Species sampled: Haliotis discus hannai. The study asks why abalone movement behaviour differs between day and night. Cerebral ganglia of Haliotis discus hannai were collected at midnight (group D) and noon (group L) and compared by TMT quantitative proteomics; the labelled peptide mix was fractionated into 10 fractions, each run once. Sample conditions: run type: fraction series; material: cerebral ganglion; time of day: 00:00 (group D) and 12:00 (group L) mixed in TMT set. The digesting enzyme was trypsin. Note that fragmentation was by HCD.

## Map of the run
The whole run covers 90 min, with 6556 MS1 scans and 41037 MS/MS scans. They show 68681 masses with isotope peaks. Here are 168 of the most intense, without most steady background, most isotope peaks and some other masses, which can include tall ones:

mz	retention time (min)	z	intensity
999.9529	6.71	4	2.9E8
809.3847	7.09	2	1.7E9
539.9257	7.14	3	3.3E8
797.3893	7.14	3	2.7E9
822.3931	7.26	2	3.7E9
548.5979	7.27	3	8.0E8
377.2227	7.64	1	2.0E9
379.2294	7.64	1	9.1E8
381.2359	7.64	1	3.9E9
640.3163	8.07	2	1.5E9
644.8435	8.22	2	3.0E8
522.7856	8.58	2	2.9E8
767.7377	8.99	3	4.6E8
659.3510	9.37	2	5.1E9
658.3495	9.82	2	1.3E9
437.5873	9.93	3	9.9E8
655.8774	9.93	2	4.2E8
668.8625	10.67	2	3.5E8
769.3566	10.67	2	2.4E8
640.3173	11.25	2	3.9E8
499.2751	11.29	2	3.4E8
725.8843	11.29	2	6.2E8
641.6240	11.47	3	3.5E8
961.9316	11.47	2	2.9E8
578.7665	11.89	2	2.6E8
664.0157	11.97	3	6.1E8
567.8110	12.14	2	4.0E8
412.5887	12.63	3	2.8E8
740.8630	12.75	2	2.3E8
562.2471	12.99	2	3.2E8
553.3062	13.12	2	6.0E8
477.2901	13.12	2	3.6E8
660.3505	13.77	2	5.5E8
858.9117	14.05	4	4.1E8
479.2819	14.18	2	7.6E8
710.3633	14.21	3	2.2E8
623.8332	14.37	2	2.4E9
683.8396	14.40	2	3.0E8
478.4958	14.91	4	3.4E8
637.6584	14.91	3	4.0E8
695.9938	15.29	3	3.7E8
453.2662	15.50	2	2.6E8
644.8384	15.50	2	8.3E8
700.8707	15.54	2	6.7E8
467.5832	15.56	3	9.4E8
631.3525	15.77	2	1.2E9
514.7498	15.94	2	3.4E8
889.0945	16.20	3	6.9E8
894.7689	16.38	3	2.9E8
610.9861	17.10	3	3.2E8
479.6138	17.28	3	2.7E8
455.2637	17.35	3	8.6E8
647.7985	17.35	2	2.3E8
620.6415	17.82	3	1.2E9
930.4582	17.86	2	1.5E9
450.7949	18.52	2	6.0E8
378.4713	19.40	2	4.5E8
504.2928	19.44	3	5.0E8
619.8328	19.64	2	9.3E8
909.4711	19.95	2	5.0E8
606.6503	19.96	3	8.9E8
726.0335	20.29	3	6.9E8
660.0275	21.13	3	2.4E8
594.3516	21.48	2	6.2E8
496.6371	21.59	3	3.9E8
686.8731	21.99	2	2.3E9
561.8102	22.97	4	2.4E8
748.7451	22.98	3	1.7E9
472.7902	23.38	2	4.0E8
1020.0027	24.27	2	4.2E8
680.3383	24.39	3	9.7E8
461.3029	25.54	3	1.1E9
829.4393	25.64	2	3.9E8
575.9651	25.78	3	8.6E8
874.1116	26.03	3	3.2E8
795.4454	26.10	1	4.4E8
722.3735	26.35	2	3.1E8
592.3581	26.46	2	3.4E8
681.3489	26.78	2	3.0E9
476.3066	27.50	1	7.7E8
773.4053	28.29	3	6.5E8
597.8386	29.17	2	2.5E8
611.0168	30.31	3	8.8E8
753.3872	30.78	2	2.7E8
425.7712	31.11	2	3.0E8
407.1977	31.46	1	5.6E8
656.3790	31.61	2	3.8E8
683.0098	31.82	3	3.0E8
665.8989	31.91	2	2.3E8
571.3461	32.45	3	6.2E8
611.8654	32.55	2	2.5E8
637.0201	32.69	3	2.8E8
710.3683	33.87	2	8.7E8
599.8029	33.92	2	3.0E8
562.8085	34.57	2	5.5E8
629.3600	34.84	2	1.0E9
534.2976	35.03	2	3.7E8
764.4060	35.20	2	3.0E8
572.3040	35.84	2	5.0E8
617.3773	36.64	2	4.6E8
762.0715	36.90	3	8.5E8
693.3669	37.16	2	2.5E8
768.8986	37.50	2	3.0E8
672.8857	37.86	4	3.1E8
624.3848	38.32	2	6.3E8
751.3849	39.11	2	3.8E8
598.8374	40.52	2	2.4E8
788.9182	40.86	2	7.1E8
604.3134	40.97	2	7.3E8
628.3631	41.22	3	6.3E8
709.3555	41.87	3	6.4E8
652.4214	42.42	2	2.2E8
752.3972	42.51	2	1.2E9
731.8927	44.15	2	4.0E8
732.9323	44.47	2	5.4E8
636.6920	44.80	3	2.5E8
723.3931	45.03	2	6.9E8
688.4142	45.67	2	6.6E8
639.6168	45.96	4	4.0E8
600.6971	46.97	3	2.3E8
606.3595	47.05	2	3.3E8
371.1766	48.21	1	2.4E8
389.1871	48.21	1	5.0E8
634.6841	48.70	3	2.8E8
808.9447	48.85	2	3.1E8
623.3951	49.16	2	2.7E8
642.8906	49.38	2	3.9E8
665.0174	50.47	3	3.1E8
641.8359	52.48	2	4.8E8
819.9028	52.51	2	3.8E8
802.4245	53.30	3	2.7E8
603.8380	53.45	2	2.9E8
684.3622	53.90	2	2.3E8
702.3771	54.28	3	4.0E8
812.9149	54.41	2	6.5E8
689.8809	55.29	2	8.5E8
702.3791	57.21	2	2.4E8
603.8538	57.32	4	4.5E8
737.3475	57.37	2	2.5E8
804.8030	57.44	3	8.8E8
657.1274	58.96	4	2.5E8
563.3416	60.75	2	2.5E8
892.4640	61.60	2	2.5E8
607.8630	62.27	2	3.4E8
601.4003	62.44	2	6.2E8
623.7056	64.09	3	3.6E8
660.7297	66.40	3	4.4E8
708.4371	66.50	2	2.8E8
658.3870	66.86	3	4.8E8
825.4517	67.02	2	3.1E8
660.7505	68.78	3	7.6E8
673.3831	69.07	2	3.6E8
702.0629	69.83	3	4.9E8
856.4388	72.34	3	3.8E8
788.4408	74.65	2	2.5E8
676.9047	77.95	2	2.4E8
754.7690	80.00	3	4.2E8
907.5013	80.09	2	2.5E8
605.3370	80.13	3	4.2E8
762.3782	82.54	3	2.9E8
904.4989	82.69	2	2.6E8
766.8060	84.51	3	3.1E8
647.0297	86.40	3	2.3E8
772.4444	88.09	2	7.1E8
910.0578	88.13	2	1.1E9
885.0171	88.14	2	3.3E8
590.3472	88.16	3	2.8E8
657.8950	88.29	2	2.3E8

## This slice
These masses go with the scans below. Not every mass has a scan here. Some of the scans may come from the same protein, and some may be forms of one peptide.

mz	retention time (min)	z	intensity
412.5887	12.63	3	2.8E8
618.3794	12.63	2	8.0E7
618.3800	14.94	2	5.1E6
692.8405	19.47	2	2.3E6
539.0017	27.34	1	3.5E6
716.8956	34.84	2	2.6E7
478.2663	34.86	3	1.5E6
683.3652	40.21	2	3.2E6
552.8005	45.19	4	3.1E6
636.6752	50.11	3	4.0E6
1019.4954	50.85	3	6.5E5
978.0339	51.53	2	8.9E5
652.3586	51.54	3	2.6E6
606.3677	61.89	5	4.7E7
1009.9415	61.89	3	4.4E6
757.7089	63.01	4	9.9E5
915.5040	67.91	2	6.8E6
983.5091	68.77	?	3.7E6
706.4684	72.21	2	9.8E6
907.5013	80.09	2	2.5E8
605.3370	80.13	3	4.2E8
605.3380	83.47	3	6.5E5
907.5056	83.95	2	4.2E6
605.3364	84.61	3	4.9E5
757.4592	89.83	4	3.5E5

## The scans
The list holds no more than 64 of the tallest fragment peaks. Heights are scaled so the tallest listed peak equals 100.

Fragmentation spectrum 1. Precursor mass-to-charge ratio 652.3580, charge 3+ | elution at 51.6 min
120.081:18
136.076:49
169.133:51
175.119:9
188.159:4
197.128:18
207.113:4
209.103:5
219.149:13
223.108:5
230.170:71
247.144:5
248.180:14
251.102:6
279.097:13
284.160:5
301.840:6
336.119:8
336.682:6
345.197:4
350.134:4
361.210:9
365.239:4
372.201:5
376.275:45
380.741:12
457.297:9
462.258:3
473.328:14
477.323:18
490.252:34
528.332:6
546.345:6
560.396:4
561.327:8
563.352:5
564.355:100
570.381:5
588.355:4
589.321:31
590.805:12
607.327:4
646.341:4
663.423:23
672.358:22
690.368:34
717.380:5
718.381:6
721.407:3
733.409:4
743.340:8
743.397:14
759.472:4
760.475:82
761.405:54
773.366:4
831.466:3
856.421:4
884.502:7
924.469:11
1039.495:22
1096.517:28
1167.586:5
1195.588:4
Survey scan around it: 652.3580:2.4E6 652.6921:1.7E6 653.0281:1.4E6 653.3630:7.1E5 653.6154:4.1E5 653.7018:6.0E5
Annotated peaks:
136.08,imm. Y
169.13,int VP-CO
197.13,int VP
230.17,intact tag
251.10,int YN(+0.98)-CO
279.10,int YN(+0.98)
284.16,int PVS
336.12,int YN(+0.98)G
350.13,int AYN(+0.98)
361.21,b1
376.28,y1
380.74,y5++
462.26,a2
477.32,y2
490.25,b2
546.35,y3-H2O
561.33,a3
564.36,y3
589.32,b3
663.42,y4
672.36,b4-H2O
690.37,b4
733.41,y12++
743.40,b5-H2O
760.48,y5
761.41,b5
924.47,b6
1039.50,b7
1096.52,b8
1167.59,a9
1195.59,b9
Ranking:
* (+229.16)-MEVTAYN(+0.98)GVPVSTK(+229.16) - 99%

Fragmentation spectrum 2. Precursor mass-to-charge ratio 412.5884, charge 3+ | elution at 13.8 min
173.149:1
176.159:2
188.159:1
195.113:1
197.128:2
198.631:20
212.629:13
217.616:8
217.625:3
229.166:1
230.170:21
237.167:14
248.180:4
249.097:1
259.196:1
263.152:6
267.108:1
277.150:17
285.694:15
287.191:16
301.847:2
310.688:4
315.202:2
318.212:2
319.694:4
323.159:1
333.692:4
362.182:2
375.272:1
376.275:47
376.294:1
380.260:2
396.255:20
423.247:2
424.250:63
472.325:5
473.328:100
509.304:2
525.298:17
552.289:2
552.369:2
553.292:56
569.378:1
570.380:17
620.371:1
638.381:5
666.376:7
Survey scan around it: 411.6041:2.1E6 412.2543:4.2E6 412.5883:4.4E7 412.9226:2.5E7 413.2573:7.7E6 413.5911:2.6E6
Annotated peaks:
195.11,int PP
212.63,b2++
230.17,intact tag
237.17,y2++
249.10,int HE-H2O
259.20,a1
267.11,int HE
277.15,b3++
285.69,y3++
287.19,b1
333.69,b4++
376.28,y1
396.26,a2
424.25,b2
473.33,y2
525.30,a3
552.37,y3-H2O
553.29,b3
570.38,y3
638.38,a4
666.38,b4
Ranking:
* (+229.16)-GHELPPK(+229.16) - 95%

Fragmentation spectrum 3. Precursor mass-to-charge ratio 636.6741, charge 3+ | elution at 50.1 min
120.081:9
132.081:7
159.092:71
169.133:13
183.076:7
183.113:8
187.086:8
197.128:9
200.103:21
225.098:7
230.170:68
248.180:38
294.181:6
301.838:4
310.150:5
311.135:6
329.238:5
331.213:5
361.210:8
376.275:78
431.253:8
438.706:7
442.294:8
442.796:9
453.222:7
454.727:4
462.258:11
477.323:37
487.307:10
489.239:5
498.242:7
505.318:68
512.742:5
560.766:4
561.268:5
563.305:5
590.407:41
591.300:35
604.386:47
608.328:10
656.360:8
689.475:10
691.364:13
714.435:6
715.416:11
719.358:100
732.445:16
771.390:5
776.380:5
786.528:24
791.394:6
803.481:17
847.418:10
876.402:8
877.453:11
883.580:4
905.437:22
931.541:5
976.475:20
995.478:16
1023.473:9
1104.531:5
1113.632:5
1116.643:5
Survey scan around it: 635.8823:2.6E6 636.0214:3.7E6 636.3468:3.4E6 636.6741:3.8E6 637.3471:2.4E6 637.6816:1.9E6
Annotated peaks:
159.09,imm. W
200.10,int AQ
230.17,intact tag
294.18,y3-NH3++
361.21,b1
376.28,y1
462.26,b2
487.31,y2-H2O
505.32,y2
563.31,a3
591.30,b3
604.39,y3
691.36,a4
714.44,y4-H2O
715.42,y4-NH3
719.36,b4
732.45,y4
803.48,y5
905.44,b5
931.54,y6
976.48,b6
1104.53,b7
Ranking:
* (+229.16)-MTEQWAQAQVEK(+229.16) via the M+1 peak - 99%

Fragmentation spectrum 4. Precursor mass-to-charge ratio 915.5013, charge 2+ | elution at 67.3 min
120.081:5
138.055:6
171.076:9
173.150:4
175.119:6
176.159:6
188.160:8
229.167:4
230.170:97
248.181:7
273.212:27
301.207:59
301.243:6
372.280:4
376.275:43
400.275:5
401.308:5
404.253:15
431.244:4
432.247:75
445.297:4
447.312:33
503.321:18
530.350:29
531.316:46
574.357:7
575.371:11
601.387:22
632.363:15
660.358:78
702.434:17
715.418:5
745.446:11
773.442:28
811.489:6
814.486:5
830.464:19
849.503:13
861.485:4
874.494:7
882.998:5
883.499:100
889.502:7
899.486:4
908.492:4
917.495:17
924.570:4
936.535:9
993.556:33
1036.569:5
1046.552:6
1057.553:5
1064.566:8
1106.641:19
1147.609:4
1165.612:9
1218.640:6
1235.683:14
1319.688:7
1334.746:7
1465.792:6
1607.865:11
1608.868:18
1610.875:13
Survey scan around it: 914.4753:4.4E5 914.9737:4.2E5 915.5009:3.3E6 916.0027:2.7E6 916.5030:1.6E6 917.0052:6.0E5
Annotated peaks:
120.08,imm. F
230.17,intact tag
273.21,a1
301.21,b1
376.28,y1
404.25,a2
432.25,b2
447.31,y2
503.32,a3
530.35,y3-CH4SO
531.32,b3
601.39,y4-CH4SO
632.36,a4
660.36,b4
702.43,y5-CH4SO
745.45,a5
773.44,b5
830.46,b6
849.50,y6-CH4SO
883.50,parent-CH4SO++
889.50,a7
899.49,b7-H2O
917.50,b7
936.54,y7-CH4SO
993.56,y8-CH4SO
1036.57,a8
1046.55,b8-H2O
1057.55,y8
1064.57,b8
1106.64,y9-CH4SO
1147.61,b9-H2O
1165.61,b9
1218.64,b10-H2O
1235.68,y10-CH4SO
1319.69,b11-CH4SO
1334.75,y11-CH4SO
1465.79,y12-CH4SO
Ranking:
* (+229.16)-AMVELGSFTAM(+15.99)AK(+229.16) - 99%

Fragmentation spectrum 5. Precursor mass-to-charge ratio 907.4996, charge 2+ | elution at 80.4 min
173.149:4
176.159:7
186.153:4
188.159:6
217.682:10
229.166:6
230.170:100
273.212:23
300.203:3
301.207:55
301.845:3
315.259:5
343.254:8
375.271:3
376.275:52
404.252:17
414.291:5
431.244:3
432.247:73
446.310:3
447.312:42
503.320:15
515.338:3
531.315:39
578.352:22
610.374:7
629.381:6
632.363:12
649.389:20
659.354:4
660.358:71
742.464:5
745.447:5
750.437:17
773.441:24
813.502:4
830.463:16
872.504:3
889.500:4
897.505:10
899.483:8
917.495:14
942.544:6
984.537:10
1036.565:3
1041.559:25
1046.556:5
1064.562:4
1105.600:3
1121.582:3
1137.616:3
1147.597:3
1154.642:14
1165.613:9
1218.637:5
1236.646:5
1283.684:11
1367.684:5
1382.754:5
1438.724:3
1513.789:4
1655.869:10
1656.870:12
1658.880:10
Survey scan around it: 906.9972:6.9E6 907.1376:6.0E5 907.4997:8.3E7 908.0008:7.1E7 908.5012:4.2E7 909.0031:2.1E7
Against scan 4, this peptide measures about 16.00 Da lighter. Shared peaks include scan 4's b4, b5, b6, b7, b8, b9, y1 and y2. Shifted by that mass: that scan's y8 to 1041.56.
Annotated peaks:
230.17,intact tag
273.21,a1
301.21,b1
376.28,y1
404.25,a2
432.25,b2
447.31,y2
503.32,a3
531.32,b3
578.35,y3
632.36,y4-NH3
649.39,y4
660.36,b4
745.45,a5
750.44,y5
773.44,b5
830.46,b6
889.50,a7
897.51,y6
899.48,b7-H2O
917.50,b7
984.54,y7
1036.57,a8
1041.56,y8
1046.56,b8-H2O
1064.56,b8
1137.62,y9-NH3
1147.60,b9-H2O
1154.64,y9
1165.61,b9
1218.64,b10-H2O
1236.65,b10
1283.68,y10
1367.68,b11
1382.75,y11
1438.72,b12
1513.79,y12
Ranking:
* (+229.16)-AMVELGSFTAMAK(+229.16) - 99%

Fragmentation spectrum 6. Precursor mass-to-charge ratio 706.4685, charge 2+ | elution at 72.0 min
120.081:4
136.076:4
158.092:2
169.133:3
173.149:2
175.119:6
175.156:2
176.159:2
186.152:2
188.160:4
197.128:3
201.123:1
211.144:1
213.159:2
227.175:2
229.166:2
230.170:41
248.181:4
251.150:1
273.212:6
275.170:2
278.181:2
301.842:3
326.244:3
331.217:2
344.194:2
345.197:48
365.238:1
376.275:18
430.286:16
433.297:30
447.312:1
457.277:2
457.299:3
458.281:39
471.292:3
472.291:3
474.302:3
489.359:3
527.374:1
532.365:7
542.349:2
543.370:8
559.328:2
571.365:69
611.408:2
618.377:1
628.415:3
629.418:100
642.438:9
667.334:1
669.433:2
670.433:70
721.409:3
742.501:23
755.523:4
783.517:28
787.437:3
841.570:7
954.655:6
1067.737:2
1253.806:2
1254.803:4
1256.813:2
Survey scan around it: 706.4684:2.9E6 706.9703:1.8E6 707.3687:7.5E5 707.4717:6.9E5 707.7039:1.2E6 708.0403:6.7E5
Annotated peaks:
169.13,int PV-CO
197.13,int PV
211.14,int IP
213.16,int LV
227.18,int IL
230.17,intact tag
326.24,int ILV
345.20,b1
376.28,y1
430.29,a2
433.30,y2
458.28,b2
532.37,y3
543.37,a3
571.37,b3
611.41,y4-H2O
629.42,y4
642.44,a4
670.43,b4
742.50,y5
755.52,a5
783.52,b5
841.57,y6
954.66,y7
1067.74,y8
Ranking:
* (+229.16)-DILVIPVGK(+229.16) - 99%

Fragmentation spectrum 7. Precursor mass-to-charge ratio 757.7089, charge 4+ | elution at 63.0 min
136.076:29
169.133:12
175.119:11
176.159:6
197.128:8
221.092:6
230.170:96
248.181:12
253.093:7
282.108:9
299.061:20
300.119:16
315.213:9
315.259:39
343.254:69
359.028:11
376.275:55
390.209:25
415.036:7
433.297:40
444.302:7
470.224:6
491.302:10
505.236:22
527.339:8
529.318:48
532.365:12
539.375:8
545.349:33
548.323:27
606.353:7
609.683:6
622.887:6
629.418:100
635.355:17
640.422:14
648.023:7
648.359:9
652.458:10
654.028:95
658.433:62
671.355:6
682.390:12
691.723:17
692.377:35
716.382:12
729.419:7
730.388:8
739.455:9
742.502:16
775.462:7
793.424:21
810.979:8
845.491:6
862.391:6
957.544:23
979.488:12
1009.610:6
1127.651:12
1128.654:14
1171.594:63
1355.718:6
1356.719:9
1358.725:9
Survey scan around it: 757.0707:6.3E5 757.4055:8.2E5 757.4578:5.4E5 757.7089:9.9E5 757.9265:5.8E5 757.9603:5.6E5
Annotated peaks:
169.13,int PV-CO
197.13,int PV
230.17,intact tag
253.09,int HD
315.21,y4++
315.26,a1
343.25,b1
376.28,y1
433.30,y2
529.32,b3
532.37,y3
622.89,b9++
629.42,y4
654.03,b16+++
691.72,b17+++
729.42,b18+++
739.46,b5
742.50,y5
775.46,b12++
810.98,b13++
845.49,b14-H2O++
1009.61,parent+++
Ranking:
* (+229.16)-LADPLIVHRPAHASHDILVIPVGK(+229.16) via the M+1 peak - 99%

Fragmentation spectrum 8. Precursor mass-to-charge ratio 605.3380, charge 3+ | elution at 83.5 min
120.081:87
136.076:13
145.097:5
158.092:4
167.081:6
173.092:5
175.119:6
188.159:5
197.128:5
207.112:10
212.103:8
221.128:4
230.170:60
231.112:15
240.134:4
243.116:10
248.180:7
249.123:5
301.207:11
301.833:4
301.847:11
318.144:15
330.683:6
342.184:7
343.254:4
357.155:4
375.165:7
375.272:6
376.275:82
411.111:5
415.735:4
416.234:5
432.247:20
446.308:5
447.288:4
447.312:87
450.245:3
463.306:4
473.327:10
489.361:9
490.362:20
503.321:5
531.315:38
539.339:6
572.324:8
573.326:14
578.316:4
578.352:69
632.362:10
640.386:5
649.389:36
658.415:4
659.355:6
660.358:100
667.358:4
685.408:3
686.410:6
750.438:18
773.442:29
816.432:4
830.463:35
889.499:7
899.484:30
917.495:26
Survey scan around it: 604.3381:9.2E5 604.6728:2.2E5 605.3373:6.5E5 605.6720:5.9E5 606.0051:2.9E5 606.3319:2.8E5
Same neutral mass as scan 5, in a different charge state, but 3 min later. The peaks in common include that scan's b5, b6, b7, y1, y2, y3, y4 and y5.
Annotated peaks:
120.08,imm. F
145.10,int TA-CO
173.09,int TA
221.13,int FT-CO
230.17,intact tag
231.11,int FT-H2O
249.12,int FT
301.21,b1
376.28,y1
432.25,b2
447.31,y2
503.32,a3
531.32,b3
578.35,y3
632.36,y4-NH3
649.39,y4
660.36,b4
750.44,y5
773.44,b5
830.46,b6
889.50,a7
899.48,b7-H2O
917.50,b7
Ranking:
* (+229.16)-AMVELGSFTAMAK(+229.16) - 99%

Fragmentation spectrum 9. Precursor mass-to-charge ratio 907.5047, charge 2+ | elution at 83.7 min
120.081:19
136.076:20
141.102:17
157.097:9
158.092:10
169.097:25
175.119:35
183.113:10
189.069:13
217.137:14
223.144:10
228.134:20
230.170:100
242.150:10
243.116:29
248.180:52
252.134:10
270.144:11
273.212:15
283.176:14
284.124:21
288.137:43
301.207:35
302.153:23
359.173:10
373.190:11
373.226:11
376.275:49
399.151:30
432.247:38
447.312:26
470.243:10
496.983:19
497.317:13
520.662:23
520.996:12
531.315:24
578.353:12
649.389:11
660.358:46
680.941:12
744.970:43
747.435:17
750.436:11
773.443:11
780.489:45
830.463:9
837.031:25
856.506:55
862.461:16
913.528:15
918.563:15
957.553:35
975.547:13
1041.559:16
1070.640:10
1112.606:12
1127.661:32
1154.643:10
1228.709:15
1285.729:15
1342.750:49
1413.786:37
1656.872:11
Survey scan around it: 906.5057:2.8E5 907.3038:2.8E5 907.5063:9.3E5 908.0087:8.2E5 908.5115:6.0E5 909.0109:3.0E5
The same neutral mass as scan 8, in a different charge state and at about the same time. Shared peaks include scan 8's b4, b5, b6, y1, y2, y3, y4 and y5.
Annotated peaks:
120.08,imm. F
230.17,intact tag
273.21,a1
301.21,b1
376.28,y1
432.25,b2
447.31,y2
531.32,b3
578.35,y3
649.39,y4
660.36,b4
750.44,y5
773.44,b5
830.46,b6
1041.56,y8
1154.64,y9
Ranking:
* (+229.16)-AMVELGSFTAMAK(+229.16) - 99%

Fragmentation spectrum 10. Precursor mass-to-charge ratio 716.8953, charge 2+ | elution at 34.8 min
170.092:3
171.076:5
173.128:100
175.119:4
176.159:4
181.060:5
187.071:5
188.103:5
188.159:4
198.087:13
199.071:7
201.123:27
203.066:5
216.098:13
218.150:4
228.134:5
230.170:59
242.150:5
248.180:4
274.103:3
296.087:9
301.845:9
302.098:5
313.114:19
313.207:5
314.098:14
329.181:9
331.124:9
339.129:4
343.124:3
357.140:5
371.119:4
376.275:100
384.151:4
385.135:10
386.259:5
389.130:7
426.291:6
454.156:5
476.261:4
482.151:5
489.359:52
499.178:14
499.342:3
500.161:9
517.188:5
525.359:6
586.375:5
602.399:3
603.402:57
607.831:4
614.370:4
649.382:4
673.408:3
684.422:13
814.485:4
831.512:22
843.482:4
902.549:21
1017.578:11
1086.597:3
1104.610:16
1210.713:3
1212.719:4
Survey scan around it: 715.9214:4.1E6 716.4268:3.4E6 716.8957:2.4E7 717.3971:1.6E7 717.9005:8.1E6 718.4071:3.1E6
Annotated peaks:
173.13,a2
187.07,int DA
188.10,int QS-CO
198.09,int QS-H2O
201.12,b2
203.07,int SD
216.10,int QS
228.13,int LN
230.17,intact tag
242.15,int IQ
274.10,int SDA
302.10,int DAD
313.11,int QSD-H2O
329.18,b3
331.12,int QSD
376.28,y1
389.13,int SDAD
489.36,y2
586.38,y3-NH3
603.40,y3
607.83,y9-H2O++
814.49,y5-NH3
831.51,y5
902.55,y6
1017.58,y7
1086.60,y8-H2O
1104.61,y8
Ranking:
* SIQSDADLNIK(+229.16) - 99%

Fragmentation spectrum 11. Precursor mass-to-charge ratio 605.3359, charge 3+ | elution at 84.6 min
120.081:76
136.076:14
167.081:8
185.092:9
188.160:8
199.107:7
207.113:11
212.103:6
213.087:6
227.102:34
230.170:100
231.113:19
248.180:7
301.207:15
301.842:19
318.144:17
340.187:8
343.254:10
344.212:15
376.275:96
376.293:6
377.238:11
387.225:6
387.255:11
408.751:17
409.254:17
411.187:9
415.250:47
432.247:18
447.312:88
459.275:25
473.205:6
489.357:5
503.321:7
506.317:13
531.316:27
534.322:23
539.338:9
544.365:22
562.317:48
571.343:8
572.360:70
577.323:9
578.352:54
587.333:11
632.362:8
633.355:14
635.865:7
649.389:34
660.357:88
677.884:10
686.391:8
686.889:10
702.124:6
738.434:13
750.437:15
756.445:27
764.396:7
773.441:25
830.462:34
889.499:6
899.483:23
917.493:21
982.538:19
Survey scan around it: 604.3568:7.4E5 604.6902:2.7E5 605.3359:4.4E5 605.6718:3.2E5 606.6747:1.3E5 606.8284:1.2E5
Same neutral mass as scan 5, in a different charge state, but 4 min later. Recurring here: that scan's b5, b6, b7, y1, y2, y3, y4 and y5.
Annotated peaks:
120.08,imm. F
230.17,intact tag
301.21,b1
376.28,y1
432.25,b2
447.31,y2
503.32,a3
531.32,b3
578.35,y3
632.36,y4-NH3
649.39,y4
660.36,b4
750.44,y5
773.44,b5
830.46,b6
889.50,a7
899.48,b7-H2O
917.49,b7
Ranking:
* (+229.16)-AMVELGSFTAMAK(+229.16) - 99%

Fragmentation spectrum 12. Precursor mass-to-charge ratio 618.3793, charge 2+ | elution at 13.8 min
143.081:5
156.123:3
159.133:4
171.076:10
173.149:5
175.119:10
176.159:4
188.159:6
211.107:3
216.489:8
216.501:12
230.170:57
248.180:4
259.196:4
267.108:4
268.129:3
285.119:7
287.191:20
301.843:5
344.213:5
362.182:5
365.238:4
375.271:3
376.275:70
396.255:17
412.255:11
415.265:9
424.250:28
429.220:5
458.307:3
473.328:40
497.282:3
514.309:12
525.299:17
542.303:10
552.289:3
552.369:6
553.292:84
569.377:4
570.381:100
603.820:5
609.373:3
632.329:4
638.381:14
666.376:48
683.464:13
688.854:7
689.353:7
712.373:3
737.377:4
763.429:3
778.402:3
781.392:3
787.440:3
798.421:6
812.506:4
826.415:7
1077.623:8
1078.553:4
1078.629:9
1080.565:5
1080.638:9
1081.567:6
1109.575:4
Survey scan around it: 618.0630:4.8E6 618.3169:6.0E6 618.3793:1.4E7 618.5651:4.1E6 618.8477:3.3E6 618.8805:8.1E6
Same neutral mass as scan 2, in a different charge state and at about the same time. The peaks in common include that scan's b1, b2, b3, b4, y1, y2 and y3.
Annotated peaks:
230.17,intact tag
259.20,a1
267.11,int HE
287.19,b1
376.28,y1
396.26,a2
424.25,b2
473.33,y2
525.30,a3
552.37,y3-H2O
553.29,b3
570.38,y3
609.37,parent-H2O++
638.38,a4
666.38,b4
683.46,y4
763.43,b5
812.51,y5
Ranking:
* (+229.16)-GHELPPK(+229.16) - 99%

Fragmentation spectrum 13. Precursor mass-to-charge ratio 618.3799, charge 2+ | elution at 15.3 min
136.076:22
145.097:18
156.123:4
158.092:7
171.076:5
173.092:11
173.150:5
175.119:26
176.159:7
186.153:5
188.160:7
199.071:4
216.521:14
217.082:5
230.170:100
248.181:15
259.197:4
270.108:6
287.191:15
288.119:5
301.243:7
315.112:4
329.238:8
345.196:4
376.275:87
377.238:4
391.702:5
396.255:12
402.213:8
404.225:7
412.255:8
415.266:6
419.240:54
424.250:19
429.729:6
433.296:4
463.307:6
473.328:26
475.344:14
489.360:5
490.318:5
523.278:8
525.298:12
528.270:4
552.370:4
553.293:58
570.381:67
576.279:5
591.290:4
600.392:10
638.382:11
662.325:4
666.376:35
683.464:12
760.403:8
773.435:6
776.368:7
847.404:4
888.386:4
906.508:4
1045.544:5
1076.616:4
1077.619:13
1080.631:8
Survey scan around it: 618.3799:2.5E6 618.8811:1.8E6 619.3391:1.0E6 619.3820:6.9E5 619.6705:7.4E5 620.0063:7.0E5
Same precursor as scan 12. Shared peaks include scan 12's b1, b2, b3, b4, y1, y2, y3 and y4.
Annotated peaks:
230.17,intact tag
259.20,a1
287.19,b1
376.28,y1
396.26,a2
424.25,b2
473.33,y2
525.30,a3
552.37,y3-H2O
553.29,b3
570.38,y3
638.38,a4
666.38,b4
683.46,y4
Ranking:
* (+229.16)-GHELPPK(+229.16) - 95%

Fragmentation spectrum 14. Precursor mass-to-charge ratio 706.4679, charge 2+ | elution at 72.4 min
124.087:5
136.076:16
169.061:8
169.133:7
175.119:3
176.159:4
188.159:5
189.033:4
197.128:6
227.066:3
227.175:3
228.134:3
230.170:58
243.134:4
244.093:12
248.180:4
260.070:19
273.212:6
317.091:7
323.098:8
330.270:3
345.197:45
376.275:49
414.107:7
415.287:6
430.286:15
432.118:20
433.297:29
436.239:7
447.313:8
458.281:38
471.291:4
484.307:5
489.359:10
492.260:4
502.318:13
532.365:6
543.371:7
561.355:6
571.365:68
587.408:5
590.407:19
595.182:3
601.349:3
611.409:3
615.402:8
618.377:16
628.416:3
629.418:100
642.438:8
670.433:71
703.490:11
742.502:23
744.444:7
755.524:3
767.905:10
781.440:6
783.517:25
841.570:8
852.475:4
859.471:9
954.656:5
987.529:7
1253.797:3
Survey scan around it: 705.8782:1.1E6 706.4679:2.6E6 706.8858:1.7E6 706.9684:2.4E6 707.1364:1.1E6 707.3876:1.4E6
Same precursor as scan 6 and at about the same time. Shared peaks include scan 6's b5, y1, y2, y3, y4, y5, y6 and y7.
Annotated peaks:
169.13,int PV-CO
197.13,int PV
227.18,int IL
230.17,intact tag
345.20,b1
376.28,y1
415.29,y2-H2O
430.29,a2
433.30,y2
458.28,b2
532.37,y3
543.37,a3
571.37,b3
611.41,y4-H2O
629.42,y4
642.44,a4
670.43,b4
742.50,y5
755.52,a5
783.52,b5
841.57,y6
954.66,y7
Ranking:
* (+229.16)-DILVIPVGK(+229.16) - 99%

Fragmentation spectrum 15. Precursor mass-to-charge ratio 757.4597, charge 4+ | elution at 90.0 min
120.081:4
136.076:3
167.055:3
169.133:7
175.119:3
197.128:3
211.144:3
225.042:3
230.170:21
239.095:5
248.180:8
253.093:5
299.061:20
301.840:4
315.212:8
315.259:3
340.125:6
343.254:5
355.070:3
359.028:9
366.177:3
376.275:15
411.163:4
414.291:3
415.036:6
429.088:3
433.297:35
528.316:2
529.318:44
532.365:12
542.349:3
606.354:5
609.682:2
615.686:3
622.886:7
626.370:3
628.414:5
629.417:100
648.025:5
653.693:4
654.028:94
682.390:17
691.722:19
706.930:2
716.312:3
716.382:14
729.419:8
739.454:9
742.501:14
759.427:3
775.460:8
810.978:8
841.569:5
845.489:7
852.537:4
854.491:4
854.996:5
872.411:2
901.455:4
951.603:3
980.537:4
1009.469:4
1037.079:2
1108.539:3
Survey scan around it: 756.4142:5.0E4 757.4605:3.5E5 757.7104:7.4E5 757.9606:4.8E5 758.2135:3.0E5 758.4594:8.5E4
Relative to scan 6, this peptide measures about 1614.89 Da heavier. Recurring here: scan 6's y1, y2, y3, y4, y5 and y6.
Annotated peaks:
169.13,int PV-CO
197.13,int PV
211.14,int PL
230.17,intact tag
253.09,int HD
315.21,y4++
315.26,a1
340.13,int SHD
343.25,b1
366.18,int HDI
376.28,y1
411.16,int ASHD
414.29,b2
433.30,y2
529.32,b3
532.37,y3
615.69,b15+++
622.89,b9++
626.37,b4
629.42,y4
654.03,b16+++
691.72,b17+++
706.93,b11++
729.42,b18+++
739.45,b5
742.50,y5
775.46,b12++
810.98,b13++
841.57,y6
845.49,b14-H2O++
852.54,b6
854.49,b14++
855.00,b14++ M+1
951.60,b7
980.54,b16++
1037.08,b17++
Ranking:
* (+229.16)-LADPLIVHRPAHASHDILVIPVGK(+229.16) - 99%

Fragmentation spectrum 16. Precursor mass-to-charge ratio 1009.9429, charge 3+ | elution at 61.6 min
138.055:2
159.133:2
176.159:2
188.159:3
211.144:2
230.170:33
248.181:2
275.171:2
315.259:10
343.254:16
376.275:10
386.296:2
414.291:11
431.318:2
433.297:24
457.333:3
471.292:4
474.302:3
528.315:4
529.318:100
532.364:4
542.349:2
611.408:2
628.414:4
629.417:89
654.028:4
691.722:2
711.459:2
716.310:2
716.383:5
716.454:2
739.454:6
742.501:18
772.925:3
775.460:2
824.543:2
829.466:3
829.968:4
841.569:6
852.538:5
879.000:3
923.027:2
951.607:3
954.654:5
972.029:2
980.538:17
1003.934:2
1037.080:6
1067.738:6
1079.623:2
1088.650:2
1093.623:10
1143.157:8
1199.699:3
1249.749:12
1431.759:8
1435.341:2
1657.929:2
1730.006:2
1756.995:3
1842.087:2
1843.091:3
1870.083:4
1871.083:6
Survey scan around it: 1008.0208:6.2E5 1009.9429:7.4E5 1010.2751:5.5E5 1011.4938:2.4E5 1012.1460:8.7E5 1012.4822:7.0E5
Annotated peaks:
211.14,int PL
230.17,intact tag
315.26,a1
343.25,b1
376.28,y1
386.30,a2
414.29,b2
433.30,y2
529.32,b3
532.36,y3
611.41,y4-H2O
629.42,y4
711.46,a5
716.45,int PLIVHR
739.45,b5
742.50,y5
775.46,b12++
824.54,y6-NH3
841.57,y6
852.54,b6
923.03,b15++
951.61,b7
954.65,y7
972.03,b16-NH3++
980.54,b16++
1003.93,parent-NH3+++
1037.08,b17++
1067.74,y8
1079.62,y18-NH3++
1093.62,b18++
1143.16,b19++
1199.70,b20++
1249.75,y21++
Ranking:
* (+229.16)-LADPLIVHRPAHASHDILVIPVGK(+229.16) via the M+1 peak - 99%

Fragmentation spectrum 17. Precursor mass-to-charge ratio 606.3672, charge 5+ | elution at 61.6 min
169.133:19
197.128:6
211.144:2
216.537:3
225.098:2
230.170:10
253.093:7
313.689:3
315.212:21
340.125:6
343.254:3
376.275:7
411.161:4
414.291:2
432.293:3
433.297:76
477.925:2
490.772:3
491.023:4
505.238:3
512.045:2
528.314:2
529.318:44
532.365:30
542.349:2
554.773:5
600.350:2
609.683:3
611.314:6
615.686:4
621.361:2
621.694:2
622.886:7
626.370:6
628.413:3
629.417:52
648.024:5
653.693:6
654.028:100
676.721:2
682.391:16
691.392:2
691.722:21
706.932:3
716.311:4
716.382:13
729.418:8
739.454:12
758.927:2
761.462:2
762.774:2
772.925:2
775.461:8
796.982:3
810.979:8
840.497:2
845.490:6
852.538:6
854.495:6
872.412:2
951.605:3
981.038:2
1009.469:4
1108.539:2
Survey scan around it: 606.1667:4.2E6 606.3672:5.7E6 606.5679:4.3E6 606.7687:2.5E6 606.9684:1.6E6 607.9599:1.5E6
Annotated peaks:
169.13,int PV-CO
197.13,int PV
211.14,int PL
225.10,int SH
230.17,intact tag
253.09,int HD
315.21,y4++
340.13,int SHD
343.25,b1
376.28,y1
411.16,int ASHD
414.29,b2
433.30,y2
529.32,b3
532.37,y3
615.69,b15+++
622.89,b9++
626.37,b4
629.42,y4
654.03,b16+++
691.72,b17+++
706.93,b11++
729.42,b18+++
739.45,b5
775.46,b12++
810.98,b13++
845.49,b14-H2O++
852.54,b6
854.50,b14++
951.61,b7
Ranking:
* (+229.16)-LADPLIVHRPAHASHDILVIPVGK(+229.16) via the M+1 peak - 99%

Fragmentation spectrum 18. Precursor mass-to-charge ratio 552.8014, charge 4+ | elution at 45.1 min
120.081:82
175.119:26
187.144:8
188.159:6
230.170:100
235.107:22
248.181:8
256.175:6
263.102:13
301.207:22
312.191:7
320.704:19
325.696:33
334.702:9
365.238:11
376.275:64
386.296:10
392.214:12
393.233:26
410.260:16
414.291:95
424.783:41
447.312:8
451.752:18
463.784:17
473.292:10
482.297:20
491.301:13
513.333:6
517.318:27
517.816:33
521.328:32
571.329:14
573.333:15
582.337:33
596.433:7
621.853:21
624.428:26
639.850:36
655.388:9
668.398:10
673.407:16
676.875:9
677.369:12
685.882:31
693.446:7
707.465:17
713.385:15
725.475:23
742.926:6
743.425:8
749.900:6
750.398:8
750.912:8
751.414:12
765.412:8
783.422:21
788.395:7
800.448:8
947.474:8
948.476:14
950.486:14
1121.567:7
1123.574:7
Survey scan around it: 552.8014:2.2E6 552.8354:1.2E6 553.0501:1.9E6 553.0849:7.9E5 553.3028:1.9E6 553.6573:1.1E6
Annotated peaks:
120.08,imm. F
230.17,intact tag
325.70,b3-H2O++
334.70,b3++
376.28,y1
392.21,b4++
424.78,y3++
473.29,y2-H2O
482.30,y4++
491.30,y2
517.82,y5++
521.33,b2
573.33,y6-H2O++
582.34,y6++
639.85,y7++
668.40,b3
713.39,y8++
765.41,b4-H2O
783.42,b4
Ranking:
* YK(+229.16)FDFDEADK(+229.16)DK(+229.16) - 99%

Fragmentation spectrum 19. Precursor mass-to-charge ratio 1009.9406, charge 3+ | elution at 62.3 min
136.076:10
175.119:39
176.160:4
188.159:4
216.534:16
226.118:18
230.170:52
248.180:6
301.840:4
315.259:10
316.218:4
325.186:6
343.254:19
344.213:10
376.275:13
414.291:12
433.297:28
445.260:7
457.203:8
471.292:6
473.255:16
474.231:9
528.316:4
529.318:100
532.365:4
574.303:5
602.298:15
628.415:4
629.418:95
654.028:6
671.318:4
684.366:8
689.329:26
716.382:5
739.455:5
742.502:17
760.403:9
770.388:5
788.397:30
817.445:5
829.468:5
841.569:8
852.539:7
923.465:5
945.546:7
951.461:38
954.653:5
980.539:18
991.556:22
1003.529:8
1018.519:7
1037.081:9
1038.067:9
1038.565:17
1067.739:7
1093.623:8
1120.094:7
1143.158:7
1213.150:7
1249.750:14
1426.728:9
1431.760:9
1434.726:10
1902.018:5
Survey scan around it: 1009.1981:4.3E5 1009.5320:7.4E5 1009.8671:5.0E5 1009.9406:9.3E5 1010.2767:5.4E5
Annotated peaks:
230.17,intact tag
315.26,a1
343.25,b1
376.28,y1
414.29,b2
433.30,y2
529.32,b3
532.37,y3
629.42,y4
739.46,b5
742.50,y5
841.57,y6
852.54,b6
954.65,y7
980.54,b16++
1037.08,b17++
1067.74,y8
1093.62,b18++
1143.16,b19++
1249.75,y21++
Ranking:
* (+229.16)-LADPLIVHRPAHASHDILVIPVGK(+229.16) via the M+1 peak - 99%

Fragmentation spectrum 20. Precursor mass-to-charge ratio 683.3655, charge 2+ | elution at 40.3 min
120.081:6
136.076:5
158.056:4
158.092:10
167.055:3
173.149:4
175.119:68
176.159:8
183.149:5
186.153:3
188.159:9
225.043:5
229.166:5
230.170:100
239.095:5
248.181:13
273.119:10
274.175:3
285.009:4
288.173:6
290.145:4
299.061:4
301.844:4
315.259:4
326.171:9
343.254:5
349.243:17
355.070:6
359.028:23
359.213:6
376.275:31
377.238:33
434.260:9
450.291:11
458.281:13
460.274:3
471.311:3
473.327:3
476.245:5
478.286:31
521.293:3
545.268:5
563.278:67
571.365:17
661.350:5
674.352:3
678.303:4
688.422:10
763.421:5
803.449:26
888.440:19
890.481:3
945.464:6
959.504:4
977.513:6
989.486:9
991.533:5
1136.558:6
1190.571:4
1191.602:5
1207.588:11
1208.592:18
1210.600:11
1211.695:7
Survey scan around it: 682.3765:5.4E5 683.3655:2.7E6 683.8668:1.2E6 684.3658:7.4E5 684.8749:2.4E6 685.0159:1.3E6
Annotated peaks:
120.08,imm. F
158.09,y1-NH3
175.12,y1
230.17,intact tag
273.12,y2-NH3
290.15,y2
326.17,int PID
349.24,a1
377.24,b1
450.29,a2
460.27,b2-H2O
476.25,y4
478.29,b2
545.27,y5-H2O
563.28,y5
674.35,parent-H2O++
678.30,y6
688.42,b4
803.45,b5
888.44,y8
890.48,b6
959.50,b7-H2O
977.51,b7
989.49,y9
1191.60,b9
Ranking:
* (+229.16)-FTPIDSSVDR - 99%

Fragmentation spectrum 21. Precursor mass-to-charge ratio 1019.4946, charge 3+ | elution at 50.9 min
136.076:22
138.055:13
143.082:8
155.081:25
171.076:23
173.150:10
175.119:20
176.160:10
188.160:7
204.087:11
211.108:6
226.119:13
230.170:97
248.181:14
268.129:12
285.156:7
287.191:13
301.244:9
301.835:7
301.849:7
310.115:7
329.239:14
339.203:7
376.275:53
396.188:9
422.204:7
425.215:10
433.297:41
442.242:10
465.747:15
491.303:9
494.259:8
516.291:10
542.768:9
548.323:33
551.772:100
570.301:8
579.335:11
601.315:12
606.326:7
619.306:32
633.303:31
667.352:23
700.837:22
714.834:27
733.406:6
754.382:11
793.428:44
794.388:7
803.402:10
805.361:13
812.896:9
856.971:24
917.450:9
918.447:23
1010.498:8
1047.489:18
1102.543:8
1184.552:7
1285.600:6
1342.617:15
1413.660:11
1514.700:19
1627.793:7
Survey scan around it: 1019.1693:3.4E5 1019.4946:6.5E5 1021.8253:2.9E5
Annotated peaks:
136.08,imm. Y
175.12,y1
230.17,intact tag
301.24,a1
310.12,int DHG
329.24,b1
465.75,b6++
494.26,b7++
516.29,y4
542.77,b8-H2O++
551.77,b8++
579.34,b3
633.30,b9++
714.83,b10++
793.43,b5
805.36,y6
812.90,b12-H2O++
918.45,y7
1047.49,y8
1102.54,b8
1184.55,y9
1285.60,y10
1342.62,y11
1413.66,y12
1514.70,y13
1627.79,y14
Ranking:
* (+229.16)-VYSVDHGDYYITAGTHELC(+57.02)EQNVR via the M+1 peak - 90%

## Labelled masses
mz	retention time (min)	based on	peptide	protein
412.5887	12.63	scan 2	(+229.16)-GHELPPK(+229.16)	Hemocyanin type 1 (A0A7R6RYX0)
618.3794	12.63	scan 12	(+229.16)-GHELPPK(+229.16)	Hemocyanin type 1 (A0A7R6RYX0)
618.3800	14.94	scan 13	(+229.16)-GHELPPK(+229.16)	Hemocyanin type 1 (A0A7R6RYX0)
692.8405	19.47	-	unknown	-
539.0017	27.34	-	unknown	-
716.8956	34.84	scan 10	SIQSDADLNIK(+229.16)	Calmodulin-like protein 3 (A0A565DC68)
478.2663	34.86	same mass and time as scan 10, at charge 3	SIQSDADLNIK(+229.16)	Calmodulin-like protein 3 (A0A565DC68)
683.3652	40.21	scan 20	(+229.16)-FTPIDSSVDR	Hemocyanin type 1 (A0A7R6RYX0)
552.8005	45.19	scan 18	YK(+229.16)FDFDEADK(+229.16)DK(+229.16)	Calmodulin-like protein 3 (A0A565DC68)
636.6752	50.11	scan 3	(+229.16)-MTEQWAQAQVEK(+229.16) via the M+1 peak	Calmodulin-like protein 3 (A0A565DC68)
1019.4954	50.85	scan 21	(+229.16)-VYSVDHGDYYITAGTHELC(+57.02)EQNVR via the M+1 peak	Hemocyanin type 1 (A0A7R6RYX0)
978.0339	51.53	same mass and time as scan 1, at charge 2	(+229.16)-MEVTAYN(+0.98)GVPVSTK(+229.16)	Hemocyanin type 1 (A0A7R6RYX0)
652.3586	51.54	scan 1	(+229.16)-MEVTAYN(+0.98)GVPVSTK(+229.16)	Hemocyanin type 1 (A0A7R6RYX0)
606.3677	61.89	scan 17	(+229.16)-LADPLIVHRPAHASHDILVIPVGK(+229.16) via the M+1 peak	Hemocyanin type 1 (A0A7R6RYX0)
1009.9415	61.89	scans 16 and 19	(+229.16)-LADPLIVHRPAHASHDILVIPVGK(+229.16) via the M+1 peak	Hemocyanin type 1 (A0A7R6RYX0)
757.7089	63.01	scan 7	(+229.16)-LADPLIVHRPAHASHDILVIPVGK(+229.16) via the M+1 peak	Hemocyanin type 1 (A0A7R6RYX0)
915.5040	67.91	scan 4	(+229.16)-AMVELGSFTAM(+15.99)AK(+229.16)	Hemocyanin type 1 (A0A7R6RYX0)
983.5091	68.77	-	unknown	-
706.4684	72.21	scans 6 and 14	(+229.16)-DILVIPVGK(+229.16)	Hemocyanin type 1 (A0A7R6RYX0)
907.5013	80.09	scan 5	(+229.16)-AMVELGSFTAMAK(+229.16)	Hemocyanin type 1 (A0A7R6RYX0)
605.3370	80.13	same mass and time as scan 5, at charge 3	(+229.16)-AMVELGSFTAMAK(+229.16)	Hemocyanin type 1 (A0A7R6RYX0)
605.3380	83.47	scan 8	(+229.16)-AMVELGSFTAMAK(+229.16)	Hemocyanin type 1 (A0A7R6RYX0)
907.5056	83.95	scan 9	(+229.16)-AMVELGSFTAMAK(+229.16)	Hemocyanin type 1 (A0A7R6RYX0)
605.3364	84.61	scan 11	(+229.16)-AMVELGSFTAMAK(+229.16)	Hemocyanin type 1 (A0A7R6RYX0)
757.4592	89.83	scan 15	(+229.16)-LADPLIVHRPAHASHDILVIPVGK(+229.16)	Hemocyanin type 1 (A0A7R6RYX0)

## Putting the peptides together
- Scans 1, 2, 4, 5, 6, 7, 8, 9, 11, 12, 13, 14, 15, 16, 17, 19, 20 and 21: 7 peptides of Hemocyanin type 1 (A0A7R6RYX0, Haliotis discus). These scans cover residues 3296-3340, 3351-3373 and 3389-3412 of its 3420 residues.
- Scans 3, 10 and 18: 3 peptides of Calmodulin-like protein 3 (A0A565DC68, Haliotis discus). These scans cover residues 71-94 and 249-259 of its 295 residues.